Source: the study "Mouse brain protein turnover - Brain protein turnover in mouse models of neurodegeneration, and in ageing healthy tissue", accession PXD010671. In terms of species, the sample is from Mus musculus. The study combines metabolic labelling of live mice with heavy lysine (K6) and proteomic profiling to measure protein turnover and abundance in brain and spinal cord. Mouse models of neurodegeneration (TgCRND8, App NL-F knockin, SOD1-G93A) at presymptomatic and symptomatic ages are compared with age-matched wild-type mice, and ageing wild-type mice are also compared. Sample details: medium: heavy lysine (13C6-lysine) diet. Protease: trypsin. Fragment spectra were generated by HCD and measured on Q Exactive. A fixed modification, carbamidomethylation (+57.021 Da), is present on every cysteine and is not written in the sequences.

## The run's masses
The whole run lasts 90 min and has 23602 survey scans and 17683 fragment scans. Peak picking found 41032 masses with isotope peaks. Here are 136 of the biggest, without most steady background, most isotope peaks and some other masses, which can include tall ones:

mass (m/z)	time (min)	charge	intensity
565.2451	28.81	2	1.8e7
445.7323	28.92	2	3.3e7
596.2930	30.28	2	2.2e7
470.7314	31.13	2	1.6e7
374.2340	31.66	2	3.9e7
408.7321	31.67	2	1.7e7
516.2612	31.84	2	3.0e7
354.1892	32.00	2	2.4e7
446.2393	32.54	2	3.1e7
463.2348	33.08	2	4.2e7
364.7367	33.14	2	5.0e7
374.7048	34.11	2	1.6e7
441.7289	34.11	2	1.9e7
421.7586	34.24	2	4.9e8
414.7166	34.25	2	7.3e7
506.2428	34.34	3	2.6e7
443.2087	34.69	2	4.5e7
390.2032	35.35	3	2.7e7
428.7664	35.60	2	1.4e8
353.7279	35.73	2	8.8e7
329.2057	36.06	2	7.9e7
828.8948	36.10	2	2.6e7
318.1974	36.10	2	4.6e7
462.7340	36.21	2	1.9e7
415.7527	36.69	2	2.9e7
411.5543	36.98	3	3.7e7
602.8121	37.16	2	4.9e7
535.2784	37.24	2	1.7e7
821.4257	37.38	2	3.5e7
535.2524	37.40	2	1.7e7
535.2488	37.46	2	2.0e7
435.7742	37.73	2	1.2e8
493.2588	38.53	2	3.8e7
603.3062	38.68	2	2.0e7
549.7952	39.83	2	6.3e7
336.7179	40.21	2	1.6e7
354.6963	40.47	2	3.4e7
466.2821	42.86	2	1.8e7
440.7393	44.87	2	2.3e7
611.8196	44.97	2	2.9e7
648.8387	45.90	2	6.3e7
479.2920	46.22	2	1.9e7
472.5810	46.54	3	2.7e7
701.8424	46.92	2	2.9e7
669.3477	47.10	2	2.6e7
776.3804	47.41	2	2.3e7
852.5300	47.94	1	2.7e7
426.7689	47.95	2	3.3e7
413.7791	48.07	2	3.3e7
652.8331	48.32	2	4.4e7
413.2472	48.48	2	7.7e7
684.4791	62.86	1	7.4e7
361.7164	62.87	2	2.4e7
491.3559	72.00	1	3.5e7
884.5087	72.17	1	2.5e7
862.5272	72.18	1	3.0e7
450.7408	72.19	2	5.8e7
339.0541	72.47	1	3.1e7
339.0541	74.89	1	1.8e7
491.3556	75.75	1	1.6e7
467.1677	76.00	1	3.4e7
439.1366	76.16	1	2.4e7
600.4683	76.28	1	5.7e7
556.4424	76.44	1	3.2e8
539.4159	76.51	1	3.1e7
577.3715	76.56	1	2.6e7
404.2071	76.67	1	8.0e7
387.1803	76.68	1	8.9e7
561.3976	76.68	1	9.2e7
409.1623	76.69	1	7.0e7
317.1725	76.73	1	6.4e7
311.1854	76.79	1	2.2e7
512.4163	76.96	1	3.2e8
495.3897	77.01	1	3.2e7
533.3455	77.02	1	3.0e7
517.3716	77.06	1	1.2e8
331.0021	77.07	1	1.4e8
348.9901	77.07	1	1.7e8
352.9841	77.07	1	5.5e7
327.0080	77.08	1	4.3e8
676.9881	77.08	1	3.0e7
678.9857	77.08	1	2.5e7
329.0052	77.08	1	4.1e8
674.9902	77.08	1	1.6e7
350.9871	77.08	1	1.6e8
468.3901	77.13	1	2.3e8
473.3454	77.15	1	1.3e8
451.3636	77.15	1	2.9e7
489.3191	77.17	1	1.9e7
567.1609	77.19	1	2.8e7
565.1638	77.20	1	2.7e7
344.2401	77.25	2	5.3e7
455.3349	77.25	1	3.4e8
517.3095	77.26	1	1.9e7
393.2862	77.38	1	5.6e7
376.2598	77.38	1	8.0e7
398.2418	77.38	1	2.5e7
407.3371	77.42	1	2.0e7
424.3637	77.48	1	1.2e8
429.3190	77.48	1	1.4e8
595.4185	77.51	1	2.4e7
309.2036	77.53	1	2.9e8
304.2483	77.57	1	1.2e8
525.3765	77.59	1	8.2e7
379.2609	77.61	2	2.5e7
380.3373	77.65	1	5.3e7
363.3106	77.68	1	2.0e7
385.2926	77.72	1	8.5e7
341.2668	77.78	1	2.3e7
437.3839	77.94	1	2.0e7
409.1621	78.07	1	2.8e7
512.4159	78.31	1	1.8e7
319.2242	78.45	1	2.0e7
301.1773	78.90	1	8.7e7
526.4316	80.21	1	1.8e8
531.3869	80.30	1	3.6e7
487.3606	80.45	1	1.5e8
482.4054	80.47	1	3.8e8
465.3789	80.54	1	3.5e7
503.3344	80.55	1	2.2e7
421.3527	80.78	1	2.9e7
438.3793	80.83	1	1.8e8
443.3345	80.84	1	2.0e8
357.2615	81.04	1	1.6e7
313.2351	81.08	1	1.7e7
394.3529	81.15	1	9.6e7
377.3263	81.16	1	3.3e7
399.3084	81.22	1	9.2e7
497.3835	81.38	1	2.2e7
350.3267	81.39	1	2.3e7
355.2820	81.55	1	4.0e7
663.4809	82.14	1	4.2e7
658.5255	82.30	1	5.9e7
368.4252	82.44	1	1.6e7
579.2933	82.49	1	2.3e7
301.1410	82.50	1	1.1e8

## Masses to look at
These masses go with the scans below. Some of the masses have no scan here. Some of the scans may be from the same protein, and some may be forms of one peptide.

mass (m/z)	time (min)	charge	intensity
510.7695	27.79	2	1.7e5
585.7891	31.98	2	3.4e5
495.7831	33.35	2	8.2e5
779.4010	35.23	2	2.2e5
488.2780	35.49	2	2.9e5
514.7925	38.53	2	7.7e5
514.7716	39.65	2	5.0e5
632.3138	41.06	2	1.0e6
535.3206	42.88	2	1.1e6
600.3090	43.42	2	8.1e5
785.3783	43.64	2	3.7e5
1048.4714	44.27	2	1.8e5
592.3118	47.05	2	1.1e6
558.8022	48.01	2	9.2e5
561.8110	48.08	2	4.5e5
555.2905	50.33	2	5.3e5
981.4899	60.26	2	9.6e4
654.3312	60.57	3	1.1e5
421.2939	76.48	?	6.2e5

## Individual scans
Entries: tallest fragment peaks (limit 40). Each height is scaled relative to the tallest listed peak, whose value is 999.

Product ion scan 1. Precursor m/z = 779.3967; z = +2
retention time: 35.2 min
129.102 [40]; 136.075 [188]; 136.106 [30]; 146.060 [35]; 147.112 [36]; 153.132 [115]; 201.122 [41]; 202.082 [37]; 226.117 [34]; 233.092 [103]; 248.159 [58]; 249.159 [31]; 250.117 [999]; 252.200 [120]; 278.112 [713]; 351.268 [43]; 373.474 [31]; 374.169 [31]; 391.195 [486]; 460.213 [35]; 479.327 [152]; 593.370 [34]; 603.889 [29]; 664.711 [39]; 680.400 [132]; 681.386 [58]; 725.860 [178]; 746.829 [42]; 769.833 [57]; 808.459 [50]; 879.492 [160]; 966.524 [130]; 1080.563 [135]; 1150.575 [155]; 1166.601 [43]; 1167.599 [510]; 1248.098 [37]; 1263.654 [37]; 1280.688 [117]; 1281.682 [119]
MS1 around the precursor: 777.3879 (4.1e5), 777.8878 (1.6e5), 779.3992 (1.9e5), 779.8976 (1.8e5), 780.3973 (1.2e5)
Peptide: NYISNSAQSNGAVVK(+6)
Est. probability: 99%
Runners-up: none
Source protein: Neurexin-1 (Nrxn1, Q9CS84) (or a close relative)
Identified fragments:
immonium Y 136.08
y1-NH3 136.11
y1 153.13
internal-IS 201.12
internal-SN 202.08
a2 250.12
y2 252.20
b2 278.11
y3 351.27
b3-NH3 374.17
b3 391.20
b4-H2O 460.21
y5 479.33
y6 593.37
y7 680.40
y8 808.46
y9 879.49
y10 966.52
y11 1080.56
y12-NH3 1150.58
y12 1167.60
y13-NH3 1263.65
y13 1280.69
y13 M+1 1281.68

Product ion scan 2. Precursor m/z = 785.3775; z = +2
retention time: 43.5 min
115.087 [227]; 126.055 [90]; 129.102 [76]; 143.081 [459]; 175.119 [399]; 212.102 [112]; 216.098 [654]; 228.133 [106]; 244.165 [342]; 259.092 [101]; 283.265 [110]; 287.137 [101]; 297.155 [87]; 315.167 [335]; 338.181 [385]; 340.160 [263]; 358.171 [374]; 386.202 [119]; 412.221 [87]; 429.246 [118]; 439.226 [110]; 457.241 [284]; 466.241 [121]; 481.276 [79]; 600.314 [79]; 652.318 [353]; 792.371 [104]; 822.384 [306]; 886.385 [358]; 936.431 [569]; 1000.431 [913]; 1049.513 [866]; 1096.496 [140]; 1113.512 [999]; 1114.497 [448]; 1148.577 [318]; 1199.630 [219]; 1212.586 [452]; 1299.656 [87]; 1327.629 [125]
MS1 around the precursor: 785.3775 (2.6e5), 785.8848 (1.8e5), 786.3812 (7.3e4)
Peptide: AASQVLNSM(ox)WQYR
Est. probability: 99%
Runners-up: none
Source protein: Catenin delta-2 (Ctnnd2, O35927)
Identified fragments:
a2 115.09
b2 143.08
y1 175.12
b3-H2O 212.10
internal-SQ 216.10
internal-QV 228.13
internal-ASQ 287.14
internal-SQV-H2O 297.16
internal-SQV 315.17
y2 338.18
b4-H2O 340.16
b4 358.17
internal-ASQV 386.20
a5 429.25
b5-H2O 439.23
b5 457.24
y3 466.24
y4 652.32
y6-CH4SO 822.38
y6 886.39
y7-CH4SO 936.43
y7 1000.43
y8-CH4SO 1049.51
y8-NH3 1096.50
y8 1113.51
y9-CH4SO 1148.58
y9 1212.59

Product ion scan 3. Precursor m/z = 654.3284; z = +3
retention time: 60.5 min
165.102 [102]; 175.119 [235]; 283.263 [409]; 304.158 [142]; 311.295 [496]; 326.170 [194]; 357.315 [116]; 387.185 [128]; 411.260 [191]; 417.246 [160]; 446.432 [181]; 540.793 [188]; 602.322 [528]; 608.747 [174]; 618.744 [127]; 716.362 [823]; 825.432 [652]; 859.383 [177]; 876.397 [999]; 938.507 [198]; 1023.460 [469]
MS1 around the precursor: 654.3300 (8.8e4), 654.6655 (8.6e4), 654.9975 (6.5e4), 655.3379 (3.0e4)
Peptide: LPDLISDALFCNGQIER
Est. probability: 99%
Runners-up: none
Source protein: Neurexin-1 (Nrxn1, Q9CS84)
Identified fragments:
y1 175.12
y2 304.16
b3 326.17
internal-ISDA 387.19
y3 417.25
y5 602.32
y6 716.36
b8 825.43
y7-NH3 859.38
y7 876.40
b9 938.51
y8 1023.46

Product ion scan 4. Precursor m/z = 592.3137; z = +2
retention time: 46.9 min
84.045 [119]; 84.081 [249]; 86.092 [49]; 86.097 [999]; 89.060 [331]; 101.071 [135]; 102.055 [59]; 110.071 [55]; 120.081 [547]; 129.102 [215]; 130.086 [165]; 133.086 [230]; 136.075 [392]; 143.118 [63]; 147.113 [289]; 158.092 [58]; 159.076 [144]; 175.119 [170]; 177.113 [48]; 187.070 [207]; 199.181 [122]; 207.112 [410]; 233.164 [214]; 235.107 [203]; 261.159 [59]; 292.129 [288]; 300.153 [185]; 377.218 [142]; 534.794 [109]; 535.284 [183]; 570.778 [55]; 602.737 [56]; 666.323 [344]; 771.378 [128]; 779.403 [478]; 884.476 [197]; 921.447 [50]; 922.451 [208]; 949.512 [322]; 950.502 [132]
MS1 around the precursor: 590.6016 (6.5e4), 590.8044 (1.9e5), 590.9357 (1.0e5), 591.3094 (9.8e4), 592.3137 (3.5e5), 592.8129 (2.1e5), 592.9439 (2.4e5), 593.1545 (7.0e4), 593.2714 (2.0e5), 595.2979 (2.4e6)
Peptide: AYGILMATTSR
Est. probability: 99%
Runners-up: none
Source protein: Neurexin-1 (Nrxn1, Q9CS84)
Identified fragments:
immonium L/I 86.10
immonium Y 136.08
y1-NH3 158.09
y1 175.12
a2 207.11
b2 235.11
b3 292.13
y5 535.28
y6 666.32
y7 779.40
y9 949.51

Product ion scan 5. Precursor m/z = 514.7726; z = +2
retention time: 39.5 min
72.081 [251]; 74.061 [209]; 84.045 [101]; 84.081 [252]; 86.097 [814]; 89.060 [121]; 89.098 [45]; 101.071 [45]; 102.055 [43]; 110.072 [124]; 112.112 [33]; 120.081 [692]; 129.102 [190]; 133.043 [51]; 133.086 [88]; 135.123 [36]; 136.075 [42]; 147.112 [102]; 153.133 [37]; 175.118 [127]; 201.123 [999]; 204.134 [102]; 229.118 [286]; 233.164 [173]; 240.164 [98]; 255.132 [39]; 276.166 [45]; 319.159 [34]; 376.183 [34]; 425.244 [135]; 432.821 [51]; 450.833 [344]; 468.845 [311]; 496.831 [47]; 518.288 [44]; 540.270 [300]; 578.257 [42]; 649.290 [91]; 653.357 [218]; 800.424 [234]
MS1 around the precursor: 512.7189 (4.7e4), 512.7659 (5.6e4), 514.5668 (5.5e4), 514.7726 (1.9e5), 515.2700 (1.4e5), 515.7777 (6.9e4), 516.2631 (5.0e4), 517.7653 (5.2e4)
Peptide: DLFIDGQSK(+6)
Est. probability: 99%
Runners-up: none
Source protein: Neurexin-1 (Nrxn1, Q9CS84)
Identified fragments:
immonium Q-NH3 84.05
immonium L/I 86.10
immonium Q 101.07
immonium F 120.08
y1-H2O 135.12
y1 153.13
a2 201.12
b2 229.12
y2 240.16
b3 376.18
y4 425.24
y5 540.27
y6 653.36
y7 800.42

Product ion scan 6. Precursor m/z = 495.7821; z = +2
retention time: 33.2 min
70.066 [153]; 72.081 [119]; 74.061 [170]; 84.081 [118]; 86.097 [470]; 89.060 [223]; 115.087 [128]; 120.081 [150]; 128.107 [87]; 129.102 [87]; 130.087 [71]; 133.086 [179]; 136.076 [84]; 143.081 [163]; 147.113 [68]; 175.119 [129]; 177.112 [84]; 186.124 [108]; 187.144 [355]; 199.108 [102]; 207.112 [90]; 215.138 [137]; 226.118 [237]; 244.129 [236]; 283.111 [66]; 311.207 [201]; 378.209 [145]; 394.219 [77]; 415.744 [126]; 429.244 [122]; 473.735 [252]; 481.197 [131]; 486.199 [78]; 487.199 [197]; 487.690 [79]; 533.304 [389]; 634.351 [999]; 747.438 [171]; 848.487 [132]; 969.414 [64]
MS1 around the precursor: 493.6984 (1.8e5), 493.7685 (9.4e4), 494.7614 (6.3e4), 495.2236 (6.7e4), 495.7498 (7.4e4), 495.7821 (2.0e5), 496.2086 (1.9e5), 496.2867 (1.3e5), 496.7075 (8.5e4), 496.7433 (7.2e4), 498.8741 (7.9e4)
Peptide: AATITGTLSR
Est. probability: 99%
Runners-up: none
Source protein: Adhesion G protein-coupled receptor B3 (Adgrb3, Q80ZF8)
Identified fragments:
immonium T 74.06
immonium L/I 86.10
a2 115.09
b2 143.08
y1 175.12
internal-TI-CO 187.14
internal-TI 215.14
b3-H2O 226.12
b3 244.13
y8-H2O 2+ 415.74
y5 533.30
y6 634.35
y7 747.44
y8 848.49

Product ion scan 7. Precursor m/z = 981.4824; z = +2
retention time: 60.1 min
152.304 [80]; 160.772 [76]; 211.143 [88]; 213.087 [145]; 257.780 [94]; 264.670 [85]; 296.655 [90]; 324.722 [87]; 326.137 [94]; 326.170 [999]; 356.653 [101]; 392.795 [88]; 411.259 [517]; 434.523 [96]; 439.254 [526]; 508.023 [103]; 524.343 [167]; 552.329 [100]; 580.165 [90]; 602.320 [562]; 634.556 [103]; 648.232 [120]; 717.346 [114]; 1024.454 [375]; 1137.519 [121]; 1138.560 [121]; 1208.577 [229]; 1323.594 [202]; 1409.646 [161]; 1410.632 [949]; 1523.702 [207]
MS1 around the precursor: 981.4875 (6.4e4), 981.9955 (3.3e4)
Compared with scan 3, the neutral mass is about 0.99 Da heavier. The peaks in common include that scan's b3 and y5. Shifted by that mass: that scan's y6 to 717.35, y8 to 1024.45.
Peptide: LPDLISDALFCN(deam)GQIER
Est. probability: 99%
Runners-up: none
Source protein: Neurexin-1 (Nrxn1, Q9CS84)
Identified fragments:
b2 211.14
internal-PD 213.09
b3 326.17
a4 411.26
b4 439.25
a5 524.34
b5 552.33
y5 602.32
y6 717.35
y8 1024.45
y9 1137.52
y10 1208.58
y11 1323.59
y12 1410.63
y13 1523.70

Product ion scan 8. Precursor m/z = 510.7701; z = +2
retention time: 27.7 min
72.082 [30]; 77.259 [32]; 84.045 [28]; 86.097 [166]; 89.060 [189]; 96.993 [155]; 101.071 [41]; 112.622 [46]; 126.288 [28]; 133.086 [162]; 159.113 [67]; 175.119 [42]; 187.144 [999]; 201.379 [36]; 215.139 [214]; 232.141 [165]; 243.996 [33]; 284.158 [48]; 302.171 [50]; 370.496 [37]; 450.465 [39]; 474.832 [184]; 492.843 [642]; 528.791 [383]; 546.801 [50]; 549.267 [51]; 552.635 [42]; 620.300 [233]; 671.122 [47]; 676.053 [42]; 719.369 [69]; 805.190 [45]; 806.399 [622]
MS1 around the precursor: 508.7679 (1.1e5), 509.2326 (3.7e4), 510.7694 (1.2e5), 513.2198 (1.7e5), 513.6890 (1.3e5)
Peptide: TISVATTDGR
Est. probability: 99%
Runners-up: none
Source protein: Low-density lipoprotein receptor-related protein 8 (Lrp8, Q924X6)
Identified fragments:
immonium V 72.08
immonium L/I 86.10
y1 175.12
a2 187.14
b2 215.14
y2 232.14
b3-H2O 284.16
b3 302.17
y5 549.27
y6 620.30
y7 719.37
y8 806.40

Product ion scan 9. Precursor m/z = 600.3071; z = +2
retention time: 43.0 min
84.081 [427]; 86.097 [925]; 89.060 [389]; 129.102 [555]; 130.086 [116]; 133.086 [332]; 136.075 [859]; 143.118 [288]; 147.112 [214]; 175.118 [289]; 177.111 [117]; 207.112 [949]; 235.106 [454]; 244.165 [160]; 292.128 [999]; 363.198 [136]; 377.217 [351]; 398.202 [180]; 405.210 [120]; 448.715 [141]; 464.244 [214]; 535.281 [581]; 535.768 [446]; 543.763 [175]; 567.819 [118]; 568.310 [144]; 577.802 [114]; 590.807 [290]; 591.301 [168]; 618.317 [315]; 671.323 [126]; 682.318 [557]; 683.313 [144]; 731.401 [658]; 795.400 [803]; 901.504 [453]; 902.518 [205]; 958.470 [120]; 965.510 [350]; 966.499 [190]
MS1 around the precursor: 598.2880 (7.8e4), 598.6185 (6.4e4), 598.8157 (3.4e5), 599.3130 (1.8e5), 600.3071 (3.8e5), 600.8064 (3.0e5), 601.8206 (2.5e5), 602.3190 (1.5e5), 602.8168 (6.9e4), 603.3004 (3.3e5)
Compared with scan 4, this peptide measures about 15.99 Da heavier. Shared peaks include scan 4's b2, b3, y1 and y5. Shifted by that mass: scan 4's y6 to 682.32, y7 to 795.40, y9 to 965.51.
Peptide: AYGILM(ox)ATTSR
Est. probability: 99%
Runners-up: none
Source protein: Neurexin-1 (Nrxn1, Q9CS84)
Identified fragments:
immonium L/I 86.10
immonium Y 136.08
y1 175.12
a2 207.11
b2 235.11
b3 292.13
y3 363.20
a4 377.22
y7 2+ 398.20
b4 405.21
y4 464.24
y5 535.28
precursor-CH4SO 2+ 568.31
precursor-H2O 2+ 591.30
y6-CH4SO 618.32
y6 682.32
y7-CH4SO 731.40
y7 795.40
y9-CH4SO 901.50
y9 965.51

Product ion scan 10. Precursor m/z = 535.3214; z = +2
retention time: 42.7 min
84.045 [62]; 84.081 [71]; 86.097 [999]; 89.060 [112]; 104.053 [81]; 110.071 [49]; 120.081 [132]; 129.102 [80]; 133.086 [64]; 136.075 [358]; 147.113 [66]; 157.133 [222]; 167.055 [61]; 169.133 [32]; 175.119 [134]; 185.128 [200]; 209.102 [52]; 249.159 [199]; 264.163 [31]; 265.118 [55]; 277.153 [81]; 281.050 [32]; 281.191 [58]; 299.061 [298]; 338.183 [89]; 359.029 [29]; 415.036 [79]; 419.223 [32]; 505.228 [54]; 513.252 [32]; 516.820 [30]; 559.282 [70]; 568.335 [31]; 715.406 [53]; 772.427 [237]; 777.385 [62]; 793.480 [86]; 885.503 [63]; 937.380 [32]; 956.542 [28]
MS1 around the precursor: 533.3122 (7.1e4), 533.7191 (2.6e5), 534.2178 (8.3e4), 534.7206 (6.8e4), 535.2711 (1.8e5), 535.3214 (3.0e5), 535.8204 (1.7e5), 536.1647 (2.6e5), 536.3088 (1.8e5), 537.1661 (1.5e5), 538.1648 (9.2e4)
Peptide: LAIGFSTVQK(+6)
Est. probability: 99%
Runners-up: none
Source protein: Neurexin-1 (Nrxn1, Q9CS84)
Identified fragments:
immonium Q-NH3 84.05
immonium L/I 86.10
immonium F 120.08
a2 157.13
b2 185.13
y2-NH3 264.16
y2 281.19
y5 568.34
y6 715.41
y7 772.43
y8 885.50
y9 956.54

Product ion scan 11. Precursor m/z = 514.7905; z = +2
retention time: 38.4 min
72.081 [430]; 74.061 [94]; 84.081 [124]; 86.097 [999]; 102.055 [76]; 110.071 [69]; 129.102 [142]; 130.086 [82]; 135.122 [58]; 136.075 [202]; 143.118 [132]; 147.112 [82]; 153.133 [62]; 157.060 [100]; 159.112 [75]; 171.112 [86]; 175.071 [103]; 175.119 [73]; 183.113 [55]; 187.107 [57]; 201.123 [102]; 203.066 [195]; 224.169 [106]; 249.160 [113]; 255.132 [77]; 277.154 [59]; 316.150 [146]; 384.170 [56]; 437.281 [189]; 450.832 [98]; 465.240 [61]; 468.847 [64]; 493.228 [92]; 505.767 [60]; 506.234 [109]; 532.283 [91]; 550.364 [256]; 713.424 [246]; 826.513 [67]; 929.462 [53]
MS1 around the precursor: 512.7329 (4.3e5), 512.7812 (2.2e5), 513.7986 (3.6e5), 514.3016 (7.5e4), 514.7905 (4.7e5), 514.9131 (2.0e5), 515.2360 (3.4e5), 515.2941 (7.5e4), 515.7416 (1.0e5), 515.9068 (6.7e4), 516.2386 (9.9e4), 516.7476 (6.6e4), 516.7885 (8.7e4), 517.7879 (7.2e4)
Peptide: SDLYIGGVAK(+6)
Est. probability: 99%
Runners-up: none
Source protein: Neurexin-1 (Nrxn1, Q9CS84)
Identified fragments:
immonium V 72.08
immonium L/I 86.10
y1-H2O 135.12
immonium Y 136.08
internal-IG-CO 143.12
y1 153.13
internal-IG 171.11
a2 175.07
b2 203.07
y2 224.17
internal-LY-CO 249.16
internal-LY 277.15
b3 316.15
y5 437.28
y6 550.36
y7 713.42
y8 826.51

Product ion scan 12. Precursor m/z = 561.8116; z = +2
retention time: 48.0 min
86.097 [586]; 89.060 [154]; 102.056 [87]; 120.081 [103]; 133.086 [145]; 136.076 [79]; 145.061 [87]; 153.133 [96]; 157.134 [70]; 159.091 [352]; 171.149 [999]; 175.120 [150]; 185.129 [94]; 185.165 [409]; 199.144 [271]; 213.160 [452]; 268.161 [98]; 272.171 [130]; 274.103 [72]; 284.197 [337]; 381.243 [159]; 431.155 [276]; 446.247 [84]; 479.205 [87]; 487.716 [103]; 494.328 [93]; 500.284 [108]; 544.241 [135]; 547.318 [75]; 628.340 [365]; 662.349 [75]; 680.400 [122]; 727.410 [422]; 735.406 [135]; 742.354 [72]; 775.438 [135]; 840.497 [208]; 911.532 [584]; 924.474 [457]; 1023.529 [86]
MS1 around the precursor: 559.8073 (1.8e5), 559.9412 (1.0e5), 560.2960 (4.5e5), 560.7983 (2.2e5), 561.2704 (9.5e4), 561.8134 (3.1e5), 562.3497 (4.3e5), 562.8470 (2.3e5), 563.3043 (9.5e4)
Peptide: VVDEWLLDK(+6)
Est. probability: 99%
Runners-up: none
Source protein: Neurexin-1 (Nrxn1, Q9CS84) (or a close relative)
Identified fragments:
immonium L/I 86.10
immonium E 102.06
y1 153.13
immonium W 159.09
a2 171.15
b2 199.14
y2 268.16
y3 381.24
internal-DEW 431.16
y4 494.33
internal-DEWL 544.24
y5 680.40
y7 924.47

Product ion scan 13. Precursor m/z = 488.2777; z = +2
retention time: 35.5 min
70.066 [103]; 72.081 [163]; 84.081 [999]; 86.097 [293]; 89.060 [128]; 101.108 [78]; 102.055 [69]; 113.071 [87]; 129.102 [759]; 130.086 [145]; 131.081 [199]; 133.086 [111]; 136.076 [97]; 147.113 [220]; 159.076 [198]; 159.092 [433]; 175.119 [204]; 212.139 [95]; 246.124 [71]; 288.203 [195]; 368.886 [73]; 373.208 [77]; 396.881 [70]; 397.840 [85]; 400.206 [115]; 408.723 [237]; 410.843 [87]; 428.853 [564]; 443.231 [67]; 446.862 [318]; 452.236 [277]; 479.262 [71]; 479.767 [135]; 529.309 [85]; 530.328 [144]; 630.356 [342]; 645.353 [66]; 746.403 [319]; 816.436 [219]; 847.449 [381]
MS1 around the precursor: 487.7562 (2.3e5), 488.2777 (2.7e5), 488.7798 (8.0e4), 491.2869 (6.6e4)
Peptide: KTTDLEIR
Est. probability: 99%
Runners-up: none
Source protein: Catenin delta-2 (Ctnnd2, O35927)
Identified fragments:
immonium K-NH3 84.08
immonium L/I 86.10
a1 101.11
immonium E 102.06
y1 175.12
b2-H2O 212.14
y2 288.20
precursor-NH3 2+ 479.77
y4 530.33
y5 645.35
y6 746.40
y7 847.45
Likely interfering peptide: ASWTRPEK (2+), giving y1 147.11, b2 159.08, y3 373.21, y4 529.31, y5 630.36, y6 816.44

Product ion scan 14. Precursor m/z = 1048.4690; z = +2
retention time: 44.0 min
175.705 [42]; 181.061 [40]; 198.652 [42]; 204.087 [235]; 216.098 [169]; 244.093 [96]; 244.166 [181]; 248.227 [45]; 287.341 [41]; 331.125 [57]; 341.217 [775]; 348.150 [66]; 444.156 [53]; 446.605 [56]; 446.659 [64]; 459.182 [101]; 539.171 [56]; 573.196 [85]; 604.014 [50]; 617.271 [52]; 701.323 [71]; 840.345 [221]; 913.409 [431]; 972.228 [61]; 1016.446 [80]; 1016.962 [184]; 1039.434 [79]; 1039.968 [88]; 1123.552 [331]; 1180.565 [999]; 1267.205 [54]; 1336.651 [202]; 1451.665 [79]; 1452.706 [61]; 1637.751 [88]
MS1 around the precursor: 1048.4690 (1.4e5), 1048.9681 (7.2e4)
Peptide: SQDQWDGVGPLPDCAEPPK
Est. probability: 99%
Runners-up: none
Source protein: Catenin delta-2 (Ctnnd2, O35927)
Identified fragments:
b2 216.10
internal-QD 244.09
y2 244.17
b3 331.13
y3 341.22
internal-PDCA 444.16
b4 459.18
internal-PDCAE 573.20
y6 701.32
y8 913.41
precursor-NH3 2+ 1039.97
y10 1123.55
y11 1180.57
y13 1336.65
y14 1451.67
y15 1637.75

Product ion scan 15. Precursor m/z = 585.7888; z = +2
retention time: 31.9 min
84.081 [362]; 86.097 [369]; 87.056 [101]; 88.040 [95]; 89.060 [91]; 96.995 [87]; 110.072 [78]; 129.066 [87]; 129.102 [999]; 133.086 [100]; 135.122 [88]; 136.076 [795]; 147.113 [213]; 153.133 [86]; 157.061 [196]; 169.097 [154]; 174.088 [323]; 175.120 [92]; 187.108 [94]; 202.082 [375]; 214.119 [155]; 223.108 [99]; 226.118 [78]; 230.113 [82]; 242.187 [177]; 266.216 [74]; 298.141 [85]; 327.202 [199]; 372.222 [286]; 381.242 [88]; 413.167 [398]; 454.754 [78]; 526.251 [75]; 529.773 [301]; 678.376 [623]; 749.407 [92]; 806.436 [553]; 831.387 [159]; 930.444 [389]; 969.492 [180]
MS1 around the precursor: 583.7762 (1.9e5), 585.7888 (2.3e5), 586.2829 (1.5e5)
Peptide: NSYGAPAEDIK(+6)
Est. probability: 99%
Runners-up: none
Source protein: Catenin delta-2 (Ctnnd2, O35927)
Identified fragments:
immonium L/I 86.10
a1 87.06
immonium D 88.04
internal-GA 129.07
y1-H2O 135.12
immonium Y 136.08
y1 153.13
internal-AP 169.10
a2 174.09
b2 202.08
internal-GAP 226.12
y2 266.22
internal-PAE 298.14
y3 381.24
internal-PAED 413.17
internal-PAEDI 526.25
y6 678.38
y7 749.41
y8 806.44
y9 969.49

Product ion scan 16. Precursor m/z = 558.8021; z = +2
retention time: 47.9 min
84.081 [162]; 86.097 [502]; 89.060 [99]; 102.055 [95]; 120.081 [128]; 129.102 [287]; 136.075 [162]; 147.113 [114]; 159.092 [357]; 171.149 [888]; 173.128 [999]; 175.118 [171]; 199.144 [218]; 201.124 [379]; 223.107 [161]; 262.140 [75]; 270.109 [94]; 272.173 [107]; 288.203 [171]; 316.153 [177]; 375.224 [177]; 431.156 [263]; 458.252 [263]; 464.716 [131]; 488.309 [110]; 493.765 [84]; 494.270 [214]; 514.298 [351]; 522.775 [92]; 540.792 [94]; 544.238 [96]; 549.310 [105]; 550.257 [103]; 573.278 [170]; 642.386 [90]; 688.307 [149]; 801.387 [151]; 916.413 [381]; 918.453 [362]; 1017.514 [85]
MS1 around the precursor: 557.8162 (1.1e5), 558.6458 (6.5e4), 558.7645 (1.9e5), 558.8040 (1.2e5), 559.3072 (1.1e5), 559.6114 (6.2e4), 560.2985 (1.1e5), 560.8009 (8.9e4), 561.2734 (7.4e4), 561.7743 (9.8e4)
Relative to scan 12, the neutral mass is about 6.02 Da lighter. Recurring here: scan 12's b2. Moved by the same mass: that scan's y1 to 147.11, y2 to 262.14, y3 to 375.22, y4 to 488.31, y7 to 918.45.
Peptide: VVDEWLLDK
Est. probability: 99%
Runners-up: none
Source protein: Neurexin-1 (Nrxn1, Q9CS84) (or a close relative)
Identified fragments:
immonium K-NH3 84.08
immonium L/I 86.10
immonium E 102.06
y1-H2O 129.10
y1 147.11
immonium W 159.09
a2 171.15
b2 199.14
y2 262.14
y3 375.22
internal-DEW 431.16
y4 488.31
internal-DEWL 544.24
y7 918.45

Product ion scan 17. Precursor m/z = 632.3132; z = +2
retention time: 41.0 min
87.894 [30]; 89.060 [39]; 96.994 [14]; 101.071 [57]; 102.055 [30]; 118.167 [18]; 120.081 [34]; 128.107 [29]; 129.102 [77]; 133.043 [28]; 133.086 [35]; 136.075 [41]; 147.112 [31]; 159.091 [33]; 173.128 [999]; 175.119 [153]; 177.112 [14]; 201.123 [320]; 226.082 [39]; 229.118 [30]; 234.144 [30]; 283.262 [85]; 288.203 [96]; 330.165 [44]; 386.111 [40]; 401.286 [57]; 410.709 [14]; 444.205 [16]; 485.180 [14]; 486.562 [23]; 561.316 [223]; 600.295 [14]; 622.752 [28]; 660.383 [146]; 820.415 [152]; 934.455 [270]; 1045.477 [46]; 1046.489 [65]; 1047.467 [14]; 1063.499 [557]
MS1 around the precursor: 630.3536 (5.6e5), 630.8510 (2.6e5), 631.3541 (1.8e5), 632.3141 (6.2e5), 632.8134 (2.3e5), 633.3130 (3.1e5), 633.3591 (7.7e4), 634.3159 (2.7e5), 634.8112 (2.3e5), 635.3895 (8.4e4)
Peptide: TVENCVCILR
Est. probability: 99%
Runners-up: none
Source protein: Catenin delta-2 (Ctnnd2, O35927)
Identified fragments:
immonium E 102.06
immonium C(cam) 133.04
a2 173.13
y1 175.12
b2 201.12
internal-VE 229.12
y2 288.20
b3 330.17
y3 401.29
y6 2+ 410.71
b4 444.21
y4 561.32
y5 660.38
y6 820.42
y7 934.46
y8 1063.50

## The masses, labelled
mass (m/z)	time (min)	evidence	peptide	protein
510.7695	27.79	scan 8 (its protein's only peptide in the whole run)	TISVATTDGR	Lrp8 (rests on one peptide)
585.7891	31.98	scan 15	NSYGAPAEDIK(+6)	Ctnnd2
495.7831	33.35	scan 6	AATITGTLSR	Adgrb3
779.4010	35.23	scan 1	NYISNSAQSNGAVVK(+6)	Nrxn1 (or a close relative)
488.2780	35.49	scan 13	KTTDLEIR	Ctnnd2
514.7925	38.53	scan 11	SDLYIGGVAK(+6)	Nrxn1
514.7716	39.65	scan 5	DLFIDGQSK(+6)	Nrxn1
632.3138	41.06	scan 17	TVENCVCILR	Ctnnd2
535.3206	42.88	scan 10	LAIGFSTVQK(+6)	Nrxn1
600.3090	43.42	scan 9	AYGILM(ox)ATTSR	Nrxn1
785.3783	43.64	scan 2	AASQVLNSM(ox)WQYR	Ctnnd2
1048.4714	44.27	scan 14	SQDQWDGVGPLPDCAEPPK	Ctnnd2
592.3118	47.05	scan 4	AYGILMATTSR	Nrxn1
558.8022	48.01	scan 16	VVDEWLLDK	Nrxn1 (or a close relative)
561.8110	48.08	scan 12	VVDEWLLDK(+6)	Nrxn1 (or a close relative)
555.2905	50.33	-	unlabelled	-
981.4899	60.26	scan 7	LPDLISDALFCN(deam)GQIER	Nrxn1
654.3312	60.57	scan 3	LPDLISDALFCNGQIER	Nrxn1
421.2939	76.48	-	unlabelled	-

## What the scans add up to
- Scans 1, 3, 4, 5, 7, 9, 10, 11, 12 and 16: 7 peptides of Neurexin-1 (Nrxn1, Q9CS84). These scans cover residues 653-661, 758-768, 1031-1040, 1069-1085, 1159-1168, 1268-1276 and 1477-1491 of its 1514 residues. 2 of the peptides could also come from a close relative.
- Scans 2, 13, 14, 15 and 17: 5 peptides of Catenin delta-2 (Ctnnd2, O35927). These scans cover residues 644-651, 757-766, 815-833, 1030-1042 and 1148-1158 of its 1247 residues.